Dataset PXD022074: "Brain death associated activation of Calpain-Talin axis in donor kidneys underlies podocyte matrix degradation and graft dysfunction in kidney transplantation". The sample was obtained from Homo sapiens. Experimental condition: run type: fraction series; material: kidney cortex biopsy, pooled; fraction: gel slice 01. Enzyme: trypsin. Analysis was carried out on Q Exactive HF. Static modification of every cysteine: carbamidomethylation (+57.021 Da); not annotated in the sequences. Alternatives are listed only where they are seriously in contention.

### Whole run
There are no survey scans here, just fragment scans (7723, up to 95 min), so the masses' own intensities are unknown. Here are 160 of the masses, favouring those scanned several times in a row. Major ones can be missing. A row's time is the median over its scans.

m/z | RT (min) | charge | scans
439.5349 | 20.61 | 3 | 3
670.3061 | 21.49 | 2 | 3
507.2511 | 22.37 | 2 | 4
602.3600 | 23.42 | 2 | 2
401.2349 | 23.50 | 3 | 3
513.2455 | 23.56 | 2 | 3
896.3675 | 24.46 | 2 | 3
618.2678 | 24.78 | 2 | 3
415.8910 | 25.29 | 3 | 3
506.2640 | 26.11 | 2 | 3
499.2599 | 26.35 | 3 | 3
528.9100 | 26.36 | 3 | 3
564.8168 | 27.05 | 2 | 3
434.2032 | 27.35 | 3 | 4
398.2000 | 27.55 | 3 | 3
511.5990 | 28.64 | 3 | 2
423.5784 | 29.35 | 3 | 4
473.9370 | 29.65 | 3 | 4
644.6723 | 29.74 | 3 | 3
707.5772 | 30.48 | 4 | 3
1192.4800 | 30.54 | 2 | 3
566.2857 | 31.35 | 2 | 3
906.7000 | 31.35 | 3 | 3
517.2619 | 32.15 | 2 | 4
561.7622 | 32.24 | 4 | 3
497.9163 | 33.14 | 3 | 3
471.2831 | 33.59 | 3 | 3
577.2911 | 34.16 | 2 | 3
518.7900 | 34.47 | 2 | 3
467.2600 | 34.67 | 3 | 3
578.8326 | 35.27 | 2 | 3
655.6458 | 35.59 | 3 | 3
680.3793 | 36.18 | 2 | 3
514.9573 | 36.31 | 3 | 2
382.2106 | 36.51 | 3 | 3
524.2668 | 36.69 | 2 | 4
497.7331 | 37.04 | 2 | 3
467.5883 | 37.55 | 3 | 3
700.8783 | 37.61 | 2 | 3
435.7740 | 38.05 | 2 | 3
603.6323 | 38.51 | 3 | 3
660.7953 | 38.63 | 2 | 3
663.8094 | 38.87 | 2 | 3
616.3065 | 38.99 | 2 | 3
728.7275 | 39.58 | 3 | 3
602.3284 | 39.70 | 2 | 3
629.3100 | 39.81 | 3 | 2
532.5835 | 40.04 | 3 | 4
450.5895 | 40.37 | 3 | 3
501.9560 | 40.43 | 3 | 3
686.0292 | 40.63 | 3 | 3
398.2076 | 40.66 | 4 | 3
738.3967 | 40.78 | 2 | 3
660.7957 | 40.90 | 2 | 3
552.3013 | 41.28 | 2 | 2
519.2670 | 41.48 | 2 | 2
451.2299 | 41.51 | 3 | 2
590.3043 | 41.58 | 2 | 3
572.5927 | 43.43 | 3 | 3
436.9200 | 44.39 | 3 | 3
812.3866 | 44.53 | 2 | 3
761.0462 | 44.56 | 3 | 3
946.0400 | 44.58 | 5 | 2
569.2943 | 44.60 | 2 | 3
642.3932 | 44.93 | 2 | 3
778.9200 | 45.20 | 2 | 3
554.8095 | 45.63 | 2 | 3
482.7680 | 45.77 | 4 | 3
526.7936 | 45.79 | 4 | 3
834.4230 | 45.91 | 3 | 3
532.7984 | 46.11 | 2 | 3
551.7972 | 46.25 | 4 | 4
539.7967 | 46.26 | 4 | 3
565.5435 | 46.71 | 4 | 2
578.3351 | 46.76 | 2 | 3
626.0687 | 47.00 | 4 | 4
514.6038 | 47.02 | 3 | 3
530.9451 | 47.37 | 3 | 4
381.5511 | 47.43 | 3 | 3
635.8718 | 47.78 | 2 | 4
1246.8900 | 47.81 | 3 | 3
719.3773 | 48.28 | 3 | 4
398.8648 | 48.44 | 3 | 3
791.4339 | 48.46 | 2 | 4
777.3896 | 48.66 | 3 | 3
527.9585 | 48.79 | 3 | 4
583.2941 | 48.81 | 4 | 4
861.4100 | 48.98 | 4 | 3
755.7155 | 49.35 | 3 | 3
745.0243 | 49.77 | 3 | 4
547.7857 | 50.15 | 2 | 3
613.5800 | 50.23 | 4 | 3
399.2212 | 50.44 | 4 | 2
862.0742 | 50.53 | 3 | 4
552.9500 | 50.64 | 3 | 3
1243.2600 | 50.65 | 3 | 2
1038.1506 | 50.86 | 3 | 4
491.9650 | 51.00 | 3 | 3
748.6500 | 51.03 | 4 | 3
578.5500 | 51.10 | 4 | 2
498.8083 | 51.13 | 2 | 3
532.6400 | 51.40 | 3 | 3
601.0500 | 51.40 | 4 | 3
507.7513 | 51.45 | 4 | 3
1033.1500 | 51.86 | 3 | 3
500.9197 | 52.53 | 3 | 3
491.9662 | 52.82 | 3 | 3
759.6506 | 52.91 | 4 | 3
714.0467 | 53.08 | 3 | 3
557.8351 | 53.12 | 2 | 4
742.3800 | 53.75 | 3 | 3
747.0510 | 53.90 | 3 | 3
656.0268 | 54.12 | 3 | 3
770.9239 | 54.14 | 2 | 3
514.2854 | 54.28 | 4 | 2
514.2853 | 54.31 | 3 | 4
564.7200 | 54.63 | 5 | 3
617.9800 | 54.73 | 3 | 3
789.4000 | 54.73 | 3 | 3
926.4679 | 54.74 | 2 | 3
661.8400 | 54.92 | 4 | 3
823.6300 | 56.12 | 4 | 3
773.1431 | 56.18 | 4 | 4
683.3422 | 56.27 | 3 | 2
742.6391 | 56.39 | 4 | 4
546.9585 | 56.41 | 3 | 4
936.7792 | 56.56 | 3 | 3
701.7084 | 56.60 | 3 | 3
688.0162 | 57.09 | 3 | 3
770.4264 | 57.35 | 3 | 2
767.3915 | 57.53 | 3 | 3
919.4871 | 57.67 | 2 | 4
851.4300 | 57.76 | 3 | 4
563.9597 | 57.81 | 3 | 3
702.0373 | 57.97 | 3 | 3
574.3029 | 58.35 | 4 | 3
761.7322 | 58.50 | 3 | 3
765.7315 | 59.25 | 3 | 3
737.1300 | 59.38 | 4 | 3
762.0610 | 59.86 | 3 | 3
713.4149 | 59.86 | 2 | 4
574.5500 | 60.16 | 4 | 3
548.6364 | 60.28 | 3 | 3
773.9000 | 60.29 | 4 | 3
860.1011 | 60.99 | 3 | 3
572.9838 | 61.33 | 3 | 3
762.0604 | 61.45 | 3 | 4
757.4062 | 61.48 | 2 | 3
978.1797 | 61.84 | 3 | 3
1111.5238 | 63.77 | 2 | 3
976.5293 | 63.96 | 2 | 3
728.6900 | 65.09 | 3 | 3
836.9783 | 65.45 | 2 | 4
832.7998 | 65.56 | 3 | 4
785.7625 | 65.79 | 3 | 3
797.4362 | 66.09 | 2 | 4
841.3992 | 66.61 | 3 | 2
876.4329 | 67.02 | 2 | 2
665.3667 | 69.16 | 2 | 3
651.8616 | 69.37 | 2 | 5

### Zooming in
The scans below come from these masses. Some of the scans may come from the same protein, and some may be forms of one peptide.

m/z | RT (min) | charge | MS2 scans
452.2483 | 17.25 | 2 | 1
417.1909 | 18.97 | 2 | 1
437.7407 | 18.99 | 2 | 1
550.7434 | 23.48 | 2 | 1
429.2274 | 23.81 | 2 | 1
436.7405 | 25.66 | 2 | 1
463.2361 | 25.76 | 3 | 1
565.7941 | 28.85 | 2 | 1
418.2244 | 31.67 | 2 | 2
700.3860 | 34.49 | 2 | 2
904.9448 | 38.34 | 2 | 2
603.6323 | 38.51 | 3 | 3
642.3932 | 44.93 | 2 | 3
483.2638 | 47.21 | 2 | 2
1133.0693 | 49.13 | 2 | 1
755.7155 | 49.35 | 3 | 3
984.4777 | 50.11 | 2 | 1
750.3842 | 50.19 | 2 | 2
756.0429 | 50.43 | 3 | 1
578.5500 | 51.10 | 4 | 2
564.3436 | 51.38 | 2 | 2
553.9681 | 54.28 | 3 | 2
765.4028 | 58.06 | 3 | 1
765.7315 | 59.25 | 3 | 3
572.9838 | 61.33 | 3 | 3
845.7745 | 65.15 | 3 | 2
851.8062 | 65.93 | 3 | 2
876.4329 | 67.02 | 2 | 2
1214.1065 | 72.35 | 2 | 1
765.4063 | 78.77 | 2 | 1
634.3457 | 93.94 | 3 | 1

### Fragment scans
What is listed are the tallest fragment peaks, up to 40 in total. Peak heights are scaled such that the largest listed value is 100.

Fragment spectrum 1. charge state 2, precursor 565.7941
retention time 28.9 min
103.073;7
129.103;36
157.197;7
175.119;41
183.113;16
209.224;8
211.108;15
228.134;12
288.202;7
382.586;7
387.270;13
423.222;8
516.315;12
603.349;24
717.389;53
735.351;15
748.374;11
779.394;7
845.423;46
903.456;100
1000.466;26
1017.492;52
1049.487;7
Peaks accounted for: 175.119 is y1, 211.108 is b2-NH3, 228.134 is b2, 288.202 is y2, 387.270 is y3, 516.315 is y4, 603.349 is y5, 717.389 is y6, 903.456 is y8, 1000.466 is y9-NH3, 1017.492 is y9
Call: INGENSEVIR
Probability correct: 99%
Source protein: Low-density lipoprotein receptor-related protein 2 (LRP2, P98164)

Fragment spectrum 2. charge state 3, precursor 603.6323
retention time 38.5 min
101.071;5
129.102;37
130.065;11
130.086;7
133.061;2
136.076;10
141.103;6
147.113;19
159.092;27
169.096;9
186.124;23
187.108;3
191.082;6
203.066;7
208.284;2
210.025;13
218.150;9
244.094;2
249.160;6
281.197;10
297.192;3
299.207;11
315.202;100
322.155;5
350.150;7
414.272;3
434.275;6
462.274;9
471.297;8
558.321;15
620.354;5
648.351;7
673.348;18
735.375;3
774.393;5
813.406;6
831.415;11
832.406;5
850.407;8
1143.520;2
Peaks accounted for: 101.071 is immonium Q, 129.102 is y1-H2O, 130.086 is y1-NH3, 136.076 is immonium Y, 141.103 is b3-H2O 2+, 147.113 is y1, 159.092 is immonium W, 169.096 is b2-NH3, 186.124 is b2, 203.066 is internal SD, 218.150 is y2, 244.094 is internal DQ, 281.197 is b3-H2O, 297.192 is y3-H2O, 299.207 is b3, 315.202 is y3, 322.155 is internal YW-CO, 350.150 is internal YW, 414.272 is y4, 434.275 is a4, 462.274 is b4, 471.297 is y5, 558.321 is y6, 620.354 is a5, 648.351 is b5, 673.348 is y7, 735.375 is b6, 774.393 is y8, 813.406 is y9-H2O, 831.415 is y9, 832.406 is b7-H2O, 850.407 is b7, 1143.520 is y12-H2O
Call: GKLYWSDQGTDSGVPAK
Probability correct: 99%
Source protein: Low-density lipoprotein receptor-related protein 2 (LRP2, P98164)

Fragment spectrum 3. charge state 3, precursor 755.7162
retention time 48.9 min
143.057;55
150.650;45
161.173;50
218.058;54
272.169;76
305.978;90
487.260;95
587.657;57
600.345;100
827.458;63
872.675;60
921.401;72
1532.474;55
Peaks accounted for: 272.169 is y2, 487.260 is y4, 600.345 is y5, 827.458 is y7, 921.401 is b9
Call: ANKYDGSGQIAMTTNLLSQPR
Probability correct: 90%
Source protein: Low-density lipoprotein receptor-related protein 2 (LRP2, P98164)

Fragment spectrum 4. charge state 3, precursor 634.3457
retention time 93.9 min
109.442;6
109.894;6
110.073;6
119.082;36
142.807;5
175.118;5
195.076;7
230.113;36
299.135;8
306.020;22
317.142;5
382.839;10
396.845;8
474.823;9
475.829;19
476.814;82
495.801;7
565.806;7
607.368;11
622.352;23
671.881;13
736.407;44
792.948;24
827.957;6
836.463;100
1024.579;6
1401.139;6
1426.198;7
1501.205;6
Peaks accounted for: 110.073 is immonium H, 175.118 is y1, 230.113 is b2, 299.135 is b3-H2O, 317.142 is b3, 565.806 is y9 2+, 607.368 is y4, 622.352 is y10 2+, 671.881 is y11 2+, 736.407 is y12 2+, 792.948 is y13 2+, 827.957 is y14-NH3 2+, 836.463 is y14 2+
Call: TQSIEVLTLHGDIRYR
Probability correct: 99%
Source protein: Low-density lipoprotein receptor-related protein 2 (LRP2, P98164)

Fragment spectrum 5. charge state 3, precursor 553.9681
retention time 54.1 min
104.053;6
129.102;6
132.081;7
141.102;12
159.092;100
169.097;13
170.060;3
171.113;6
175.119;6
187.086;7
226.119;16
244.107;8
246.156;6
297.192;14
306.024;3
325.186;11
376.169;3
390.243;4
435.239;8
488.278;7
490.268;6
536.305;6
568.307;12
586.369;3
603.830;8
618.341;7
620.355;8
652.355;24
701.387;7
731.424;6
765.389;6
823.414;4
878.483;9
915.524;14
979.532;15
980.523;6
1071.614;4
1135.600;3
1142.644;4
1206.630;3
Peaks accounted for: 104.053 is immonium M, 141.102 is internal PA-CO, 159.092 is immonium W, 169.097 is internal PA, 171.113 is b2, 175.119 is y1, 226.119 is internal PAG, 244.107 is internal GW, 325.186 is internal PAGV, 390.243 is y3, 435.239 is y12 3+, 490.268 is y8 2+, 568.307 is y10 2+, 586.369 is y5-CH4SO, 603.830 is y11 2+, 620.355 is y12-CH4SO 2+, 652.355 is y12 2+, 765.389 is y6, 878.483 is y7, 915.524 is y8-CH4SO, 979.532 is y8, 1071.614 is y10-CH4SO, 1135.600 is y10, 1142.644 is y11-CH4SO, 1206.630 is y11
Call: LGWPAGVTLDM(ox)ISKR
Probability correct: 99%
Source protein: Low-density lipoprotein receptor-related protein 2 (LRP2, P98164)

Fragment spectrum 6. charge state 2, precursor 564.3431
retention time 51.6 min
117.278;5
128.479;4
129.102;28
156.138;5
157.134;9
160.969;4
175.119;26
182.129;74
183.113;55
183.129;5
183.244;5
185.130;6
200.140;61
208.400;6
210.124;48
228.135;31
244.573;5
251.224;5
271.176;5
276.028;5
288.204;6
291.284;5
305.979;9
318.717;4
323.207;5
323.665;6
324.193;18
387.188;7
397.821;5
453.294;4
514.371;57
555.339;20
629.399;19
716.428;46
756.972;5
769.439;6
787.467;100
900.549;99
Peaks accounted for: 157.134 is internal IA-CO, 175.119 is y1, 185.130 is internal IA, 200.140 is a2, 210.124 is b2-H2O, 228.135 is b2, 271.176 is y2-NH3, 288.204 is y2, 323.207 is b3-H2O, 324.193 is b3-NH3, 387.188 is internal IASD, 514.371 is y4, 555.339 is prec-H2O 2+, 629.399 is y5, 716.428 is y6, 787.467 is y7, 900.549 is y8
Call: QVIASDLIIR
Probability correct: 99%
Source protein: Low-density lipoprotein receptor-related protein 2 (LRP2, P98164)

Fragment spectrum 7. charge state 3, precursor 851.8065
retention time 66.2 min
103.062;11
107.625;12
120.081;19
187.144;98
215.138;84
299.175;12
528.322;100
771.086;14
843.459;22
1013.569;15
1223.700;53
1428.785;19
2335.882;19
Peaks accounted for: 120.081 is immonium F, 187.144 is a2, 215.138 is b2, 528.322 is y5, 843.459 is y8, 1013.569 is y10, 1223.700 is y12
Call: TLIANDGTALGVGFPIGITVDPARGK
Probability correct: 60%
Source protein: Low-density lipoprotein receptor-related protein 2 (LRP2, P98164), if the peptide is right

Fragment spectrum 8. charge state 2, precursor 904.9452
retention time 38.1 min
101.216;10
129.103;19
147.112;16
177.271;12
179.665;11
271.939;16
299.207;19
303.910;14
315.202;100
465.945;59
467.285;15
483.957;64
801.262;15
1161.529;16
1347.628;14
Same neutral mass as scan 2, in a different charge state and at about the same time. Shared peaks include that scan's b3, y1 and y3.
Peaks accounted for: 129.103 is y1-H2O, 147.112 is y1, 299.207 is b3, 315.202 is y3, 1161.529 is y12, 1347.628 is y13
Call: GKLYWSDQGTDSGVPAK
Probability correct: 90%
Source protein: Low-density lipoprotein receptor-related protein 2 (LRP2, P98164)

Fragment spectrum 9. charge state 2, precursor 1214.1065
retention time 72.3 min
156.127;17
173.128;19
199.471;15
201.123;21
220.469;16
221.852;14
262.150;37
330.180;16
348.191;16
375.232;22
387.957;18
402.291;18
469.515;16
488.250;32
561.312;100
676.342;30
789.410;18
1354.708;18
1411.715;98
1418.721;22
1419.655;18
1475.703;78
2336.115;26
Peaks accounted for: 173.128 is a2, 201.123 is b2, 262.150 is y2, 330.180 is b3-H2O, 348.191 is b3, 375.232 is y3, 488.250 is b5-H2O, 561.312 is y4, 676.342 is y5, 789.410 is y6, 1354.708 is y12-CH4SO, 1418.721 is y12, 1475.703 is y13
Call: TVFASISM(ox)VGPSM(ox)NLALDWISR
Probability correct: 90%
Source protein: Low-density lipoprotein receptor-related protein 2 (LRP2, P98164)

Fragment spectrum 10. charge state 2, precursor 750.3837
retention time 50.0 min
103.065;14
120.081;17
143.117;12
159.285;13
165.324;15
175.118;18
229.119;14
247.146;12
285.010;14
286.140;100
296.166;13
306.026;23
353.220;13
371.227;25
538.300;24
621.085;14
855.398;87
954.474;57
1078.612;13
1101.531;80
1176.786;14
Peaks accounted for: 120.081 is immonium F, 175.118 is y1, 229.119 is b2, 286.140 is b3, 855.398 is y8, 954.474 is y9, 1101.531 is y10
Call: LDGLFVSDLNGGHR
Probability correct: 90%
Source protein: Low-density lipoprotein receptor-related protein 2 (LRP2, P98164)

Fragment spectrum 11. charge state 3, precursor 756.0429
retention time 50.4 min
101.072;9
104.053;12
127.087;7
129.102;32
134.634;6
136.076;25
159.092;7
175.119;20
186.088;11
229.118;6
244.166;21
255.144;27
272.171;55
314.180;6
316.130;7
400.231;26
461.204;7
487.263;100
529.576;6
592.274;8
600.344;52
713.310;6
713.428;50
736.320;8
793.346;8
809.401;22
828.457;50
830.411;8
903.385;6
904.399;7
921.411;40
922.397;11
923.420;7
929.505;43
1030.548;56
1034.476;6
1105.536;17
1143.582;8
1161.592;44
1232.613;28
Compared with scan 3, the neutral mass is about 0.98 Da heavier. Recurring here: scan 3's b9, y2, y4 and y5. Moved by the same mass: scan 3's y7 to 828.457.
Peaks accounted for: 101.072 is immonium Q, 104.053 is immonium M, 136.076 is immonium Y, 175.119 is y1, 186.088 is b2, 229.118 is internal N(deam)L, 255.144 is y2-NH3, 272.171 is y2, 314.180 is b3, 400.231 is y3, 461.204 is b9 2+, 487.263 is y4, 592.274 is b5, 600.344 is y5, 713.428 is y6, 736.320 is b7, 793.346 is b8, 809.401 is y15 2+, 828.457 is y7, 903.385 is b9-H2O, 921.411 is b9, 929.505 is y8, 1030.548 is y9, 1034.476 is b10, 1105.536 is b11, 1143.582 is y10-H2O, 1161.592 is y10, 1232.613 is y11
Call: ANKYDGSGQIAMTTN(deam)LLSQPR
Probability correct: 99%
Source protein: Low-density lipoprotein receptor-related protein 2 (LRP2, P98164)

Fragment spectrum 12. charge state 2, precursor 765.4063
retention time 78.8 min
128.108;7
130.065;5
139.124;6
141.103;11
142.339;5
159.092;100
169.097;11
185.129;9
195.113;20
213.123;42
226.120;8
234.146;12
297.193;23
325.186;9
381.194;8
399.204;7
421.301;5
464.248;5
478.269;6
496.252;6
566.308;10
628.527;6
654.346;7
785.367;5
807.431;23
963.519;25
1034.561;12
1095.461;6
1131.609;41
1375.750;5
Peaks accounted for: 128.108 is a1, 141.103 is internal PA-CO, 159.092 is immonium W, 169.097 is internal PA, 185.129 is a2, 195.113 is b2-H2O, 213.123 is b2, 226.120 is internal PAG, 234.146 is y2, 325.186 is internal PAGV, 381.194 is b3-H2O, 399.204 is b3, 478.269 is y4, 496.252 is b4, 566.308 is y11 2+, 807.431 is y7, 963.519 is y9, 1034.561 is y10, 1131.609 is y11
Call: (ac)-LGWPAGVTLDMISK
Probability correct: 85%
Source protein: Low-density lipoprotein receptor-related protein 2 (LRP2, P98164)

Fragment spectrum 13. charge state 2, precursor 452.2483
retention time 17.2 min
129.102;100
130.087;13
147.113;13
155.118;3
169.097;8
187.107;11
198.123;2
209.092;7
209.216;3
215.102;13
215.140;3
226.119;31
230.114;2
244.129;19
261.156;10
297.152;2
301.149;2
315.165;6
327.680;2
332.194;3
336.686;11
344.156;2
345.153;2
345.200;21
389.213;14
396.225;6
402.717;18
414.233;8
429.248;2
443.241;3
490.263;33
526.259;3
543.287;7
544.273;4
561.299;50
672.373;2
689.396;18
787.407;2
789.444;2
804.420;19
Peaks accounted for: 129.102 is y1-H2O, 130.087 is y1-NH3, 147.113 is y1, 187.107 is a2, 215.102 is b2, 230.114 is internal ATG, 244.129 is y2-NH3, 261.156 is y2, 301.149 is internal ATGA, 315.165 is y3-NH3, 332.194 is y3, 336.686 is y7-NH3 2+, 344.156 is internal TGAN, 345.200 is y7 2+, 389.213 is y4, 396.225 is b4-H2O, 402.717 is y8 2+, 414.233 is b4, 443.241 is prec-H2O 2+, 490.263 is y5, 543.287 is y6-H2O, 544.273 is y6-NH3, 561.299 is y6, 672.373 is y7-NH3, 689.396 is y7, 787.407 is y8-NH3, 804.420 is y8
Call: VDKATGANK
Probability correct: 99%
Source protein: Low-density lipoprotein receptor-related protein 2 (LRP2, P98164)

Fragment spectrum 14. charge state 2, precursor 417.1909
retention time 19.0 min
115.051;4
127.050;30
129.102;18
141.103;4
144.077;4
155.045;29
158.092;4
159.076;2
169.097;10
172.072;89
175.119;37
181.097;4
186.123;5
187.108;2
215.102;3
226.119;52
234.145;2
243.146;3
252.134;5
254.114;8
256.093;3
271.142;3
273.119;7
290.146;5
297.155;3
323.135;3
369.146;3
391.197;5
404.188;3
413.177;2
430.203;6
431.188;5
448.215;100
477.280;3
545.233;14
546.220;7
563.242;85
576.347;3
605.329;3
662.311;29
Peaks accounted for: 144.077 is a2, 155.045 is b2-NH3, 158.092 is y1-NH3, 159.076 is internal GT, 172.072 is b2, 175.119 is y1, 187.108 is internal VD-CO, 215.102 is internal VD, 243.146 is a3, 254.114 is b3-NH3, 271.142 is b3, 273.119 is y2-NH3, 290.146 is y2, 391.197 is y3, 430.203 is y4-H2O, 431.188 is y4-NH3, 448.215 is y4, 545.233 is y5-H2O, 546.220 is y5-NH3, 563.242 is y5, 662.311 is y6
Call: GNVDGTDR
Probability correct: 99%
Source protein: Low-density lipoprotein receptor-related protein 2 (LRP2, P98164)

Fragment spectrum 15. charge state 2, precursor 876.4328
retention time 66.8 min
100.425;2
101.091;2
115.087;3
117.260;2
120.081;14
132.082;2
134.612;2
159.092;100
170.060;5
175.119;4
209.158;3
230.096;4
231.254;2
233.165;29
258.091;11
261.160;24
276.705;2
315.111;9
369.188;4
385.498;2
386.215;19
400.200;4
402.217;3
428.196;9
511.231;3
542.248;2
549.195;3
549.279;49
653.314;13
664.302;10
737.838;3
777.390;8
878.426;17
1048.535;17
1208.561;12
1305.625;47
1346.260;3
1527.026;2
Peaks accounted for: 120.081 is immonium F, 159.092 is immonium W, 175.119 is y1, 230.096 is internal PC-CO, 233.165 is a2, 258.091 is internal PC, 261.160 is b2, 315.111 is internal PCG, 369.188 is y3-NH3, 386.215 is y3, 428.196 is internal PCGL, 549.279 is y4, 653.314 is y11 2+, 664.302 is y5, 737.838 is y12-NH3 2+, 777.390 is y6, 878.426 is y7, 1048.535 is y9, 1208.561 is y10, 1305.625 is y11
Call: IFWPCGLTIDYPNR
Probability correct: 99%
Source protein: Low-density lipoprotein receptor-related protein 2 (LRP2, P98164)

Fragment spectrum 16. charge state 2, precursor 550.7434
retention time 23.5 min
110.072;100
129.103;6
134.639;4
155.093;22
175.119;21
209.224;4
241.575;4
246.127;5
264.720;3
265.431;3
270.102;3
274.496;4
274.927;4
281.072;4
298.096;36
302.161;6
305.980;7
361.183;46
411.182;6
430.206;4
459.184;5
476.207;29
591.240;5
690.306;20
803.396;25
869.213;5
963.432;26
Peaks accounted for: 110.072 is immonium H, 175.119 is y1, 270.102 is a2, 298.096 is b2, 361.183 is y3, 411.182 is b3, 459.184 is y4-NH3, 476.207 is y4, 591.240 is y5, 690.306 is y6, 803.396 is y7, 963.432 is y8
Call: HCIVDN(deam)GER
Probability correct: 98%
Source protein: Low-density lipoprotein receptor-related protein 2 (LRP2, P98164)

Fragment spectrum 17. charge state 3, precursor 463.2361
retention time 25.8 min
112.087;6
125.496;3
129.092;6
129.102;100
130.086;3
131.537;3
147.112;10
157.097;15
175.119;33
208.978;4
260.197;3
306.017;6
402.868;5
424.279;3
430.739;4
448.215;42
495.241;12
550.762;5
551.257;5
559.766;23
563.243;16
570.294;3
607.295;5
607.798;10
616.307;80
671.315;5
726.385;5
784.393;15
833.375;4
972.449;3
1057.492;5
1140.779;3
Compared with scan 14, the neutral mass is about 554.32 Da heavier. Recurring here: scan 14's y1, y4 and y5. Moved by the same mass: scan 14's b2 to 726.385 (b7 here).
Peaks accounted for: 112.087 is immonium R-NH3, 129.102 is a2, 157.097 is b2, 175.119 is y1, 448.215 is y4, 495.241 is y9 2+, 550.762 is y10-H2O 2+, 559.766 is y10 2+, 563.243 is y5, 607.295 is b12 2+, 607.798 is y11-NH3 2+, 616.307 is y11 2+, 726.385 is b7, 833.375 is y8, 972.449 is y9-NH3
Call: GVIERGNVDGTDR
Probability correct: 99%
Source protein: Low-density lipoprotein receptor-related protein 2 (LRP2, P98164)

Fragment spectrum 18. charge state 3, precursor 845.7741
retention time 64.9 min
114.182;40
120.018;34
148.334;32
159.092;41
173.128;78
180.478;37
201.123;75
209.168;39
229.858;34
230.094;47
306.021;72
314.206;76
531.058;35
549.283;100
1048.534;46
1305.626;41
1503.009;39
Relative to scan 15, this peptide measures about 783.45 Da heavier. Shared peaks include scan 15's y4, y9 and y11.
Peaks accounted for: 159.092 is immonium W, 173.128 is a2, 201.123 is b2, 314.206 is b3, 549.283 is y4, 1048.534 is y9, 1305.626 is y11
Call: TVIVQDKIFWPCGLTIDYPNR
Probability correct: 90%
Source protein: Low-density lipoprotein receptor-related protein 2 (LRP2, P98164)

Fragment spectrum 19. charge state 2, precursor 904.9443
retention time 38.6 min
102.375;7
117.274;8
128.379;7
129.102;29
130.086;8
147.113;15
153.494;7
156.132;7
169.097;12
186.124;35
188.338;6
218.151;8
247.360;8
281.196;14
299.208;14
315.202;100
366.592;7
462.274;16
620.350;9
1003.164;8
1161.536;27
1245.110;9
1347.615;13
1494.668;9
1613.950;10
Same neutral mass as scan 2, in a different charge state and at about the same time. The peaks in common include that scan's b2, b3, b4, y1, y2 and y3.
Peaks accounted for: 129.102 is y1-H2O, 130.086 is y1-NH3, 147.113 is y1, 169.097 is b2-NH3, 186.124 is b2, 218.151 is y2, 281.196 is b3-H2O, 299.208 is b3, 315.202 is y3, 462.274 is b4, 1161.536 is y12, 1347.615 is y13, 1494.668 is b14
Call: GKLYWSDQGTDSGVPAK
Probability correct: 90%
Source protein: Low-density lipoprotein receptor-related protein 2 (LRP2, P98164)

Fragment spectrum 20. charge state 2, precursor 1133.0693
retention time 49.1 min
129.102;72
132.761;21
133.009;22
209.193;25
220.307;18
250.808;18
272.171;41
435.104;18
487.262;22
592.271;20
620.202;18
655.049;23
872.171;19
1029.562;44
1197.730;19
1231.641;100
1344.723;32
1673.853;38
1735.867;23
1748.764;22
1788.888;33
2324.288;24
Against scan 11, this peptide measures about 0.98 Da lighter. Shared peaks include that scan's b5, y2 and y4. Shifted by that mass: that scan's y9 to 1029.562, y11 to 1231.641.
Peaks accounted for: 272.171 is y2, 487.262 is y4, 592.271 is b5, 1029.562 is y9, 1231.641 is y11, 1344.723 is y12, 1673.853 is y16, 1788.888 is y17
Call: ANKYDGSGQIAMTTNLLSQPR
Probability correct: 90%
Source protein: Low-density lipoprotein receptor-related protein 2 (LRP2, P98164)

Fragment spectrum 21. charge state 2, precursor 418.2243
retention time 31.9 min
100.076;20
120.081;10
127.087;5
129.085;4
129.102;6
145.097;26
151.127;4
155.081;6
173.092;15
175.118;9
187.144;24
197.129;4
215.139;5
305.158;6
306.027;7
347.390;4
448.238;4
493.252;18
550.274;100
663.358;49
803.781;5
Peaks accounted for: 120.081 is immonium F, 145.097 is a2, 155.081 is b2-H2O, 173.092 is b2, 175.118 is y1, 187.144 is internal TL-CO, 197.129 is internal TL-H2O, 215.139 is internal TL, 305.158 is y2-NH3, 493.252 is y4, 550.274 is y5, 663.358 is y6
Call: ATLGGNFR
Probability correct: 99%
Source protein: Low-density lipoprotein receptor-related protein 2 (LRP2, P98164)

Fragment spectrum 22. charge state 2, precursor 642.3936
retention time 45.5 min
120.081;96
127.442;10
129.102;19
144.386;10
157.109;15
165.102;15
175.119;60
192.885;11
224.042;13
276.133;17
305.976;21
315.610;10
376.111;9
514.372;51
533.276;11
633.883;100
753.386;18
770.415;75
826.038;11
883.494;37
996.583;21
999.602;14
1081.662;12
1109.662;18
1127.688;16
Peaks accounted for: 157.109 is y1-H2O, 175.119 is y1, 514.372 is y4, 633.883 is prec-NH3 2+, 753.386 is b7-NH3, 770.415 is b7, 883.494 is b8, 996.583 is b9, 999.602 is y9, 1109.662 is b10, 1127.688 is y10
Call: RQVIASDLIIR
Probability correct: 99%
Source protein: Low-density lipoprotein receptor-related protein 2 (LRP2, P98164)

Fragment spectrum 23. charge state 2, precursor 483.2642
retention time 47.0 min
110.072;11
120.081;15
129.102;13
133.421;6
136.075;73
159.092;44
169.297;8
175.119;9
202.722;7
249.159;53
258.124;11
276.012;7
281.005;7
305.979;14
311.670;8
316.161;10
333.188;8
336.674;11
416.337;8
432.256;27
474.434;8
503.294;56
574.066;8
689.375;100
Peaks accounted for: 136.075 is immonium Y, 159.092 is immonium W, 175.119 is y1, 249.159 is a2, 258.124 is internal WA, 316.161 is y3-NH3, 333.188 is y3, 336.674 is y6-NH3 2+, 432.256 is y4, 503.294 is y5, 689.375 is y6
Call: LYWAVTGR
Probability correct: 99%
Source protein: Low-density lipoprotein receptor-related protein 2 (LRP2, P98164)

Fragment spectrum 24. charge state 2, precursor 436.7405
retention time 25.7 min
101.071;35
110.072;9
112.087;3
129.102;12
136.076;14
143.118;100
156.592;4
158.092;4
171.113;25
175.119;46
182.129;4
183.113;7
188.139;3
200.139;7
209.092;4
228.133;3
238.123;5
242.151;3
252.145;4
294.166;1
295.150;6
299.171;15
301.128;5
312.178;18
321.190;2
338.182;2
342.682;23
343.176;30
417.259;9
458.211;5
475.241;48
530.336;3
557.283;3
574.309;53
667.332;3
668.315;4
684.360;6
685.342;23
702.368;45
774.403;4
Peaks accounted for: 101.071 is immonium Q, 110.072 is immonium H, 112.087 is immonium R-NH3, 136.076 is immonium Y, 143.118 is a2, 158.092 is y1-NH3, 171.113 is b2, 175.119 is y1, 200.139 is internal QV-CO, 228.133 is internal QV, 242.151 is internal LQ, 294.166 is y2-H2O, 295.150 is y2-NH3, 299.171 is b3, 301.128 is internal YH, 312.178 is y2, 343.176 is y5-NH3 2+, 458.211 is y3-NH3, 475.241 is y3, 557.283 is y4-NH3, 574.309 is y4, 685.342 is y5-NH3, 702.368 is y5
Call: GLQVYHR
Probability correct: 99%
Source protein: Low-density lipoprotein receptor-related protein 2 (LRP2, P98164)

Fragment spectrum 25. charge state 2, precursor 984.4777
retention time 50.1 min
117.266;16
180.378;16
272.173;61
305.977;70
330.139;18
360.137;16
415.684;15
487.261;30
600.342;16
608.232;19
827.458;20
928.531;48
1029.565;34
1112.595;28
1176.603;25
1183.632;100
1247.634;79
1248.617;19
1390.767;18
Against scan 20, the neutral mass is about 297.18 Da lighter. The peaks in common include scan 20's y2, y4 and y9.
Peaks accounted for: 272.173 is y2, 330.139 is internal GSGQ, 487.261 is y4, 600.342 is y5, 608.232 is b6, 827.458 is y7, 928.531 is y8, 1029.565 is y9, 1112.595 is y10-CH4SO, 1176.603 is y10, 1183.632 is y11-CH4SO, 1247.634 is y11
Call: YDGSGQIAM(ox)TTNLLSQPR
Probability correct: 99%
Source protein: Low-density lipoprotein receptor-related protein 2 (LRP2, P98164)

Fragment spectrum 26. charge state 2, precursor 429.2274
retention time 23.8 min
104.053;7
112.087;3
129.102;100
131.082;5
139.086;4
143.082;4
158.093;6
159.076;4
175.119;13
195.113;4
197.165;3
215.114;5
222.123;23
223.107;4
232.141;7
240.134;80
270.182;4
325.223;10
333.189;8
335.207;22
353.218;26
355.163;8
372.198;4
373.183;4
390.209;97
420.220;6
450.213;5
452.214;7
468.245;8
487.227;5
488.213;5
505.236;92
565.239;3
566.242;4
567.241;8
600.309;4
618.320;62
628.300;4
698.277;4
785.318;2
Peaks accounted for: 112.087 is immonium R-NH3, 131.082 is internal GT-CO, 158.093 is y1-NH3, 159.076 is internal GT, 175.119 is y1, 215.114 is y2-NH3, 222.123 is b2-H2O, 223.107 is b2-NH3, 232.141 is y2, 240.134 is b2, 325.223 is a3, 333.189 is y3, 335.207 is b3-H2O, 353.218 is b3, 372.198 is y4-H2O, 373.183 is y4-NH3, 390.209 is y4, 420.220 is prec-H2O 2+, 468.245 is b4, 487.227 is y5-H2O, 488.213 is y5-NH3, 505.236 is y5, 600.309 is y6-H2O, 618.320 is y6
Call: (pyro)-QKIDGTGR
Probability correct: 99%
Source protein: Low-density lipoprotein receptor-related protein 2 (LRP2, P98164)

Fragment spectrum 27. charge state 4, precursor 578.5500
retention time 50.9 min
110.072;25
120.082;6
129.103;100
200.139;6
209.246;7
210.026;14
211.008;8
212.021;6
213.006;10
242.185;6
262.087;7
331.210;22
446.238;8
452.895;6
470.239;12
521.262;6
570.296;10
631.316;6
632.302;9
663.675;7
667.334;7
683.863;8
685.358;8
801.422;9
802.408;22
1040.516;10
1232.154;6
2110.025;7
Peaks accounted for: 110.072 is immonium H, 242.185 is b2, 262.087 is internal M(ox)N, 331.210 is y3, 446.238 is y4, 470.239 is y9 2+, 521.262 is b10-H2O 2+, 570.296 is y11 2+, 632.302 is y6, 683.863 is y13 2+, 685.358 is b7, 802.408 is y8, 1040.516 is y10
Call: IKPDGSSLM(ox)NIVTHGIGEN(deam)GVR
Probability correct: 85%
Source protein: Low-density lipoprotein receptor-related protein 2 (LRP2, P98164)

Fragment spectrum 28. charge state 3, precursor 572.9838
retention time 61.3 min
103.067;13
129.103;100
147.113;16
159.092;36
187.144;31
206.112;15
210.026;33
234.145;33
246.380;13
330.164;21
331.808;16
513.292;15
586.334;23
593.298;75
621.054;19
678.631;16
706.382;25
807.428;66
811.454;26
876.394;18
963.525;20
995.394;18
Compared with scan 12, the neutral mass is about 187.13 Da heavier. The peaks in common include that scan's y2, y7 and y9. Moved by the same mass: scan 12's b3 to 586.334 (b5 here).
Peaks accounted for: 129.103 is y1-H2O, 147.113 is y1, 159.092 is immonium W, 234.145 is y2, 330.164 is internal TLD, 586.334 is b5, 593.298 is y5, 706.382 is y6, 807.428 is y7, 811.454 is b8, 963.525 is y9
Call: TKLGWPAGVTLDMISK
Probability correct: 99%
Source protein: Low-density lipoprotein receptor-related protein 2 (LRP2, P98164)

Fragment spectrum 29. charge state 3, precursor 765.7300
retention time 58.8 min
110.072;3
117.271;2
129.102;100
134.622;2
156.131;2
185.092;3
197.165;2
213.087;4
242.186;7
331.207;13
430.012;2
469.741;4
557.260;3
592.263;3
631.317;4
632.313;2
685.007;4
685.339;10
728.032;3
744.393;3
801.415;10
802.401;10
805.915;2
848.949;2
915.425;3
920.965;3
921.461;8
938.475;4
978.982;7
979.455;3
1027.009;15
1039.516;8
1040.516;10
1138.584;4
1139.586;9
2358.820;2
Peaks accounted for: 110.072 is immonium H, 185.092 is internal PD-CO, 213.087 is internal PD, 242.186 is b2, 331.207 is y3, 469.741 is y9 2+, 557.260 is y5-NH3, 631.317 is y6, 685.007 is y20 3+, 685.339 is b7, 744.393 is y7, 801.415 is y8, 848.949 is y16 2+, 920.965 is y18 2+, 921.461 is y9-NH3, 938.475 is y9, 1027.009 is y20 2+, 1039.516 is y10, 1040.516 is y10 M+1, 1138.584 is y11, 1139.586 is b11-NH3
Call: IKPDGSSLMNIVTHGIGENGVR via the M+1 peak
Probability correct: 60%
Runners-up: IKPDGSSLMN(deam)IVTHGIGENGVR (25%)
Source protein: Low-density lipoprotein receptor-related protein 2 (LRP2, P98164)

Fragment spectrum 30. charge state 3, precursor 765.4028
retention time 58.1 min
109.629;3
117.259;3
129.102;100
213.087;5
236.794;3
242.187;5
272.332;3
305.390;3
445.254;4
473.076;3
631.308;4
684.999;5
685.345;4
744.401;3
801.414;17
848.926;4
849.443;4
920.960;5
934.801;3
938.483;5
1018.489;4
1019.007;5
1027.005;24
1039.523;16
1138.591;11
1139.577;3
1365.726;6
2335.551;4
Peaks accounted for: 213.087 is internal PD, 242.187 is b2, 445.254 is y4, 631.308 is y6, 685.345 is b7, 744.401 is y7, 801.414 is y8, 920.960 is y18 2+, 938.483 is y9, 1018.489 is y20-NH3 2+, 1027.005 is y20 2+, 1039.523 is y10, 1138.591 is y11, 1139.577 is b11-NH3, 1365.726 is y13
Call: IKPDGSSLMNIVTHGIGENGVR
Probability correct: 98%
Source protein: Low-density lipoprotein receptor-related protein 2 (LRP2, P98164)

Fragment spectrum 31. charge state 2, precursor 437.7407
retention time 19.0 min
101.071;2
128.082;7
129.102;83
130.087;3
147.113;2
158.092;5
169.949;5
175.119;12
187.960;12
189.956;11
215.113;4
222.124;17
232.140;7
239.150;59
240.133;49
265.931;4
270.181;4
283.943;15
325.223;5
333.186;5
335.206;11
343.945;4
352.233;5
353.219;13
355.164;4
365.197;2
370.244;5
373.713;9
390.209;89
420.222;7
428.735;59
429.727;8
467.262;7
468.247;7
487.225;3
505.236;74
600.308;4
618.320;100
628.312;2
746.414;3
Relative to scan 26, the neutral mass is about 17.03 Da heavier. Shared peaks include that scan's y1, y2, y3, y4, y5 and y6. Shifted by that mass: that scan's b3 to 370.244.
Peaks accounted for: 101.071 is a1, 158.092 is y1-NH3, 175.119 is y1, 215.113 is y2-NH3, 232.140 is y2, 239.150 is b2-H2O, 240.133 is b2-NH3, 333.186 is y3, 352.233 is b3-H2O, 353.219 is b3-NH3, 365.197 is y7-NH3 2+, 370.244 is b3, 373.713 is y7 2+, 390.209 is y4, 428.735 is prec-H2O 2+, 467.262 is b4-H2O, 468.247 is b4-NH3, 487.225 is y5-H2O, 505.236 is y5, 600.308 is y6-H2O, 618.320 is y6, 746.414 is y7
Call: QKIDGTGR
Probability correct: 99%
Source protein: Low-density lipoprotein receptor-related protein 2 (LRP2, P98164)

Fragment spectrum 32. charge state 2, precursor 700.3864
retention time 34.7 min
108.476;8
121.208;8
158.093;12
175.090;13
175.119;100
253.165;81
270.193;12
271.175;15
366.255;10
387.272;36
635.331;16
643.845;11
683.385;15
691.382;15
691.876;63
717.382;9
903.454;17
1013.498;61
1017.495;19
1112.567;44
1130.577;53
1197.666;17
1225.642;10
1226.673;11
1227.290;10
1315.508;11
Compared with scan 1, the neutral mass is about 269.18 Da heavier. Shared peaks include that scan's y1, y3, y6, y8 and y9.
Peaks accounted for: 158.093 is y1-NH3, 175.119 is y1, 253.165 is b2-NH3, 270.193 is b2, 271.175 is y2-NH3, 366.255 is b3-NH3, 387.272 is y3, 635.331 is y11-NH3 2+, 643.845 is y11 2+, 683.385 is b6, 691.382 is prec-H2O 2+, 691.876 is prec-NH3 2+, 717.382 is y6, 903.454 is y8, 1013.498 is b9, 1017.495 is y9, 1112.567 is b10, 1130.577 is y10, 1225.642 is b11
Call: IRINGENSEVIR
Probability correct: 99%
Source protein: Low-density lipoprotein receptor-related protein 2 (LRP2, P98164)

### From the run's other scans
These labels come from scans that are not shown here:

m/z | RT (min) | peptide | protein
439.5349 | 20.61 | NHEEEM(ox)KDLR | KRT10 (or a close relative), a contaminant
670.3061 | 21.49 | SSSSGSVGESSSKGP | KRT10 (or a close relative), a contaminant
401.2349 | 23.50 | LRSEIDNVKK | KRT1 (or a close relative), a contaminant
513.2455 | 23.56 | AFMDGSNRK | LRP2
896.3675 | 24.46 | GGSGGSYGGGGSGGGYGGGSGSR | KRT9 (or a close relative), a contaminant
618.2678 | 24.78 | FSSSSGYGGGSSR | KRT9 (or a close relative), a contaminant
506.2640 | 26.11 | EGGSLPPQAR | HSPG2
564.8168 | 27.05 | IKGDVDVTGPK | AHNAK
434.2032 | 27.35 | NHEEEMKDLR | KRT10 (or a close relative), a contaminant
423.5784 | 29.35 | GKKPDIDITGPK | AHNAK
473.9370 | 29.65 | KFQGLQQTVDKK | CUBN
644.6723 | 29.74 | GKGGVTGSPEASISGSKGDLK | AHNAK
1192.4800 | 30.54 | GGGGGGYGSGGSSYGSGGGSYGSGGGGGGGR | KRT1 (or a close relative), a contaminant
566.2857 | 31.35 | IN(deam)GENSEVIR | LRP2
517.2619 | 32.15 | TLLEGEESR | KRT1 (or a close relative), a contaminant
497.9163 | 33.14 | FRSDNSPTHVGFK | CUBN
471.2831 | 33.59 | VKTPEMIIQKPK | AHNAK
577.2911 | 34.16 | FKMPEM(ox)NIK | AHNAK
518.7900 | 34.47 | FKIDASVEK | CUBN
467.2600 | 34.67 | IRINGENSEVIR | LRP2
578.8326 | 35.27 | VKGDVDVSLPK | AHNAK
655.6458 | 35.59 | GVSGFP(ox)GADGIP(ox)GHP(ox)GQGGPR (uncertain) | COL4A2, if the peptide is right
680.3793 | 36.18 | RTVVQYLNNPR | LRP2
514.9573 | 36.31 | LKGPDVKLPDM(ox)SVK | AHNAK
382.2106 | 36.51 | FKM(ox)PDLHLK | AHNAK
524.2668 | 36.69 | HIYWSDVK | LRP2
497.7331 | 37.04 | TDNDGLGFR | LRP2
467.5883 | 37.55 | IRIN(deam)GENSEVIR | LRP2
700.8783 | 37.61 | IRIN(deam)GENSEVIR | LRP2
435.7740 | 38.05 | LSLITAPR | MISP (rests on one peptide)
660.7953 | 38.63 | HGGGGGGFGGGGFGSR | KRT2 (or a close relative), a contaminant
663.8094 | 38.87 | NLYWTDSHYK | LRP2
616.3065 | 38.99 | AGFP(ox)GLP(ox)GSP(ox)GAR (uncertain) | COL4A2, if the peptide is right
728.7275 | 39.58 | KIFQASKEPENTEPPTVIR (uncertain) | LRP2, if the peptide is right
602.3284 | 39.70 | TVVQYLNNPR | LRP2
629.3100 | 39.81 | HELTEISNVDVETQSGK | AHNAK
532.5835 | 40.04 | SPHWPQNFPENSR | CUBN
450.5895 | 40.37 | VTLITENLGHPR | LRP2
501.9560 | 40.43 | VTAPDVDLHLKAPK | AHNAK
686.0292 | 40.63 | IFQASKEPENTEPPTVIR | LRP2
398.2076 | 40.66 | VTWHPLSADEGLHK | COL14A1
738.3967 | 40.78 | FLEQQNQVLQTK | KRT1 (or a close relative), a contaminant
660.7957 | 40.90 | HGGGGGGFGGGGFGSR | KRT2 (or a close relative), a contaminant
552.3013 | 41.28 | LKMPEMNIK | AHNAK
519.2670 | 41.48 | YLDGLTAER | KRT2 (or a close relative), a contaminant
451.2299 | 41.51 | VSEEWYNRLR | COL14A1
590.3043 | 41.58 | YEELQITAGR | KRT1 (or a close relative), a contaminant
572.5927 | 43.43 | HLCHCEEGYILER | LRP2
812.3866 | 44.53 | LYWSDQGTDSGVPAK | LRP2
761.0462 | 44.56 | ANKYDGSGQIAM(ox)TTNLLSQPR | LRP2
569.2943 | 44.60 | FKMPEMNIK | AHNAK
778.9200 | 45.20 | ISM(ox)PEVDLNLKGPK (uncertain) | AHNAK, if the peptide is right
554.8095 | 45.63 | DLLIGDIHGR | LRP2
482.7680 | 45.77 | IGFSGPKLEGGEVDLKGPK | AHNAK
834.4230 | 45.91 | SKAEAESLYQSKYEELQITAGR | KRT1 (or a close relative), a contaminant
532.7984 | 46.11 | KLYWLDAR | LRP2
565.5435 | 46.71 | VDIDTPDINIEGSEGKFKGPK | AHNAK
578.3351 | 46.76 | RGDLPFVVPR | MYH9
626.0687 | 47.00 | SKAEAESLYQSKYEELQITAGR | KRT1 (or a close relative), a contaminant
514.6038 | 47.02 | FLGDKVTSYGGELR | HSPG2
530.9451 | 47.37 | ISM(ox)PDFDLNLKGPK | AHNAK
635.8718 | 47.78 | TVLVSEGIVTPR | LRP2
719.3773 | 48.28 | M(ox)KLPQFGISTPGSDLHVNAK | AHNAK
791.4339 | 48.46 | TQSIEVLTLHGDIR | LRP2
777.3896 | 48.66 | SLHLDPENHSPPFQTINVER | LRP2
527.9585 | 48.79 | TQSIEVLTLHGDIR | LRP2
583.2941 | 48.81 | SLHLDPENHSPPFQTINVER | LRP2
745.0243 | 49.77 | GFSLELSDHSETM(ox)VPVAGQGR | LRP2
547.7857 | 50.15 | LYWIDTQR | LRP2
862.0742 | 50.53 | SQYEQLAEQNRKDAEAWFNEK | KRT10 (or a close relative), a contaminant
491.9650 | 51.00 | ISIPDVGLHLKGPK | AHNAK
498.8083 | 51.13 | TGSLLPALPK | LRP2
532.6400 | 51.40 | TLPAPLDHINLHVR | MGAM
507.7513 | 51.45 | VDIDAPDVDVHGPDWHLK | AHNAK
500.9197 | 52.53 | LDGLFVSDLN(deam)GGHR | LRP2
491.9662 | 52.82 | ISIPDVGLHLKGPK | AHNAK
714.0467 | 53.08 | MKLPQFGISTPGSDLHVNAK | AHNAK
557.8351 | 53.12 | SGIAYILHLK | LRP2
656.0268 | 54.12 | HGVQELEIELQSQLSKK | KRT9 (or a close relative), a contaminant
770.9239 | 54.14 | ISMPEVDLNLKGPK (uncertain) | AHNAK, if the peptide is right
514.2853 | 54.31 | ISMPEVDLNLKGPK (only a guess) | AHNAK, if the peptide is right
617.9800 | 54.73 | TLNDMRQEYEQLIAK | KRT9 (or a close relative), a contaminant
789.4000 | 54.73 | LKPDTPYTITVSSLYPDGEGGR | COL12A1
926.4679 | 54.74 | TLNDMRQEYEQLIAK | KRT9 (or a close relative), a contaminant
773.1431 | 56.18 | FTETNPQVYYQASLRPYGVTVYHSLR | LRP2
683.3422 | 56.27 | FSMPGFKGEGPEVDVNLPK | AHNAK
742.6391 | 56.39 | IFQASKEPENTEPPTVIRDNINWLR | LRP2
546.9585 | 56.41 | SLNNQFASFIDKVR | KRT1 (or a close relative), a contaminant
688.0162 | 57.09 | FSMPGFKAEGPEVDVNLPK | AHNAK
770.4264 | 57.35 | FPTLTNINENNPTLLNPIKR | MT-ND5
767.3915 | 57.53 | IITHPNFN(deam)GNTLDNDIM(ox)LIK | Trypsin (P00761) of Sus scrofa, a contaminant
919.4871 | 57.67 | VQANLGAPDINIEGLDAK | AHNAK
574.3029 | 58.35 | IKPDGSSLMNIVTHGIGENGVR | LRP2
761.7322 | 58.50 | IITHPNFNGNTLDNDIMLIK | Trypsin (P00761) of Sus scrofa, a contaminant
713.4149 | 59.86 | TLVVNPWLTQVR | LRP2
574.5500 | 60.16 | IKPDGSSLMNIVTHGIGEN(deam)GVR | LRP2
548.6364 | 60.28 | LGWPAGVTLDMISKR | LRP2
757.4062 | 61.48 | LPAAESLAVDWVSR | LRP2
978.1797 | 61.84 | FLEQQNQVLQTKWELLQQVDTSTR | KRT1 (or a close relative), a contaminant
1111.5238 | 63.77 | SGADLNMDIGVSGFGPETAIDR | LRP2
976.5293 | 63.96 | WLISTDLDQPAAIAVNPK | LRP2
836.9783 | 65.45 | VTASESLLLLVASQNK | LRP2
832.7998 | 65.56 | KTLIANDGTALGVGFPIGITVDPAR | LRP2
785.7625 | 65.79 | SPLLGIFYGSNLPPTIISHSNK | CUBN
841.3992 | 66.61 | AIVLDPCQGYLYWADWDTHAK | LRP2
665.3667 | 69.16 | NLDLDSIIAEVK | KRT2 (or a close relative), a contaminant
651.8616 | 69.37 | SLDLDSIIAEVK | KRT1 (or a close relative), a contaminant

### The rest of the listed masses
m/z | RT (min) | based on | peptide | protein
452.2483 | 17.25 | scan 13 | VDKATGANK | LRP2
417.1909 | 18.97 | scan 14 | GNVDGTDR | LRP2
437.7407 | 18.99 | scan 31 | QKIDGTGR | LRP2
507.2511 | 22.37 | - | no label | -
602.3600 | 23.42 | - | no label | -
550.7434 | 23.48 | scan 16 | HCIVDN(deam)GER | LRP2
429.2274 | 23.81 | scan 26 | (pyro)-QKIDGTGR | LRP2
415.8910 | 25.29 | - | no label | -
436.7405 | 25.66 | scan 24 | GLQVYHR | LRP2
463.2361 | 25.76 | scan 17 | GVIERGNVDGTDR | LRP2
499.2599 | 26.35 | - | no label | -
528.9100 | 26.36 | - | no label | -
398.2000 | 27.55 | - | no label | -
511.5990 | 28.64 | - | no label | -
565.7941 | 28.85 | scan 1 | INGENSEVIR | LRP2
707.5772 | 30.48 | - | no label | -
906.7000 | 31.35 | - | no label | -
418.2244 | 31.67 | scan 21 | ATLGGNFR | LRP2
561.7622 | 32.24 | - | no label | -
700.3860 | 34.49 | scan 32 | IRINGENSEVIR | LRP2
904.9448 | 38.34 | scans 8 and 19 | GKLYWSDQGTDSGVPAK | LRP2
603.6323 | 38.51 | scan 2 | GKLYWSDQGTDSGVPAK | LRP2
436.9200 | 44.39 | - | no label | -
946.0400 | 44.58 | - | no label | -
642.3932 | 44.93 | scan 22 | RQVIASDLIIR | LRP2
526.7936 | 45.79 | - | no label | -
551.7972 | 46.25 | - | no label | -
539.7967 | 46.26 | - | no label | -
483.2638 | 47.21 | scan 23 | LYWAVTGR | LRP2
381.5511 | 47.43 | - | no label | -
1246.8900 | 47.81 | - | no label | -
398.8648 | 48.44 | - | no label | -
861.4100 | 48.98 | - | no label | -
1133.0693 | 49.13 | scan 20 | ANKYDGSGQIAMTTNLLSQPR | LRP2
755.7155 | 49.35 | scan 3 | ANKYDGSGQIAMTTNLLSQPR | LRP2
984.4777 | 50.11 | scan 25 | YDGSGQIAM(ox)TTNLLSQPR | LRP2
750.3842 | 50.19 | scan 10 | LDGLFVSDLNGGHR | LRP2
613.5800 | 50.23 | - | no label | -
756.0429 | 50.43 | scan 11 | ANKYDGSGQIAMTTN(deam)LLSQPR | LRP2
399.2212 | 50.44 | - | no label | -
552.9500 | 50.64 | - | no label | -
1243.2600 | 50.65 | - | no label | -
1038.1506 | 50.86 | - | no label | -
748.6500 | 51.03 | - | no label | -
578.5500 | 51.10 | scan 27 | IKPDGSSLM(ox)NIVTHGIGEN(deam)GVR | LRP2
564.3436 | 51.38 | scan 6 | QVIASDLIIR | LRP2
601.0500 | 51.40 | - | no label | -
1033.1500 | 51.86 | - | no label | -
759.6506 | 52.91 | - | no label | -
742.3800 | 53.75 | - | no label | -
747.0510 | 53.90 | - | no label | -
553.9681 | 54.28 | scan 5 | LGWPAGVTLDM(ox)ISKR | LRP2
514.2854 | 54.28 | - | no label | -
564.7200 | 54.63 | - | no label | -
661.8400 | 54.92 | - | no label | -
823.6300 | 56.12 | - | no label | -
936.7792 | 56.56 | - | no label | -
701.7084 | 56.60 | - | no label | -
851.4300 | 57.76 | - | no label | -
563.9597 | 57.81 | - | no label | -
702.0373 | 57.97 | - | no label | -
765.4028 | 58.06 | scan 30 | IKPDGSSLMNIVTHGIGENGVR | LRP2
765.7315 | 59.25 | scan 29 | IKPDGSSLMNIVTHGIGENGVR via the M+1 peak (uncertain) | LRP2
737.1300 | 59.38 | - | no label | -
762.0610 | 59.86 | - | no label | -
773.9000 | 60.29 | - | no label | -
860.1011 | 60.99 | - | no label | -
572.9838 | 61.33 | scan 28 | TKLGWPAGVTLDMISK | LRP2
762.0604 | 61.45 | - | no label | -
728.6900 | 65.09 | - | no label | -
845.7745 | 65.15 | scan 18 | TVIVQDKIFWPCGLTIDYPNR | LRP2
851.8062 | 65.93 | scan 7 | TLIANDGTALGVGFPIGITVDPARGK (uncertain) | LRP2, if the peptide is right
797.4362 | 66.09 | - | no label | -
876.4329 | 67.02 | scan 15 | IFWPCGLTIDYPNR | LRP2
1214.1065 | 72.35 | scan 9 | TVFASISM(ox)VGPSM(ox)NLALDWISR | LRP2
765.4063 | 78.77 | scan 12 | (ac)-LGWPAGVTLDMISK | LRP2
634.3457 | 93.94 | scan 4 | TQSIEVLTLHGDIRYR | LRP2

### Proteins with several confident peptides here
- Scans 1, 2, 3, 4, 5, 6, 8, 9, 10, 11, 12, 13, 14, 15, 16, 17, 18, 19, 20, 21, 22, 23, 24, 25, 26, 27, 28, 29, 30, 31 and 32: 24 peptides of Low-density lipoprotein receptor-related protein 2 (LRP2, P98164). These scans cover residues 554-570, 768-775, 1590-1610, 1633-1643, 1812-1833, 1842-1857, 1883-1899, 1933-1953, 1986-1994, 2006-2012, 2127-2148, 2261-2272, 2535-2542, 2618-2638, 2691-2699 and 3291-3304 of its 4655 residues. Scan 7 may belong here too.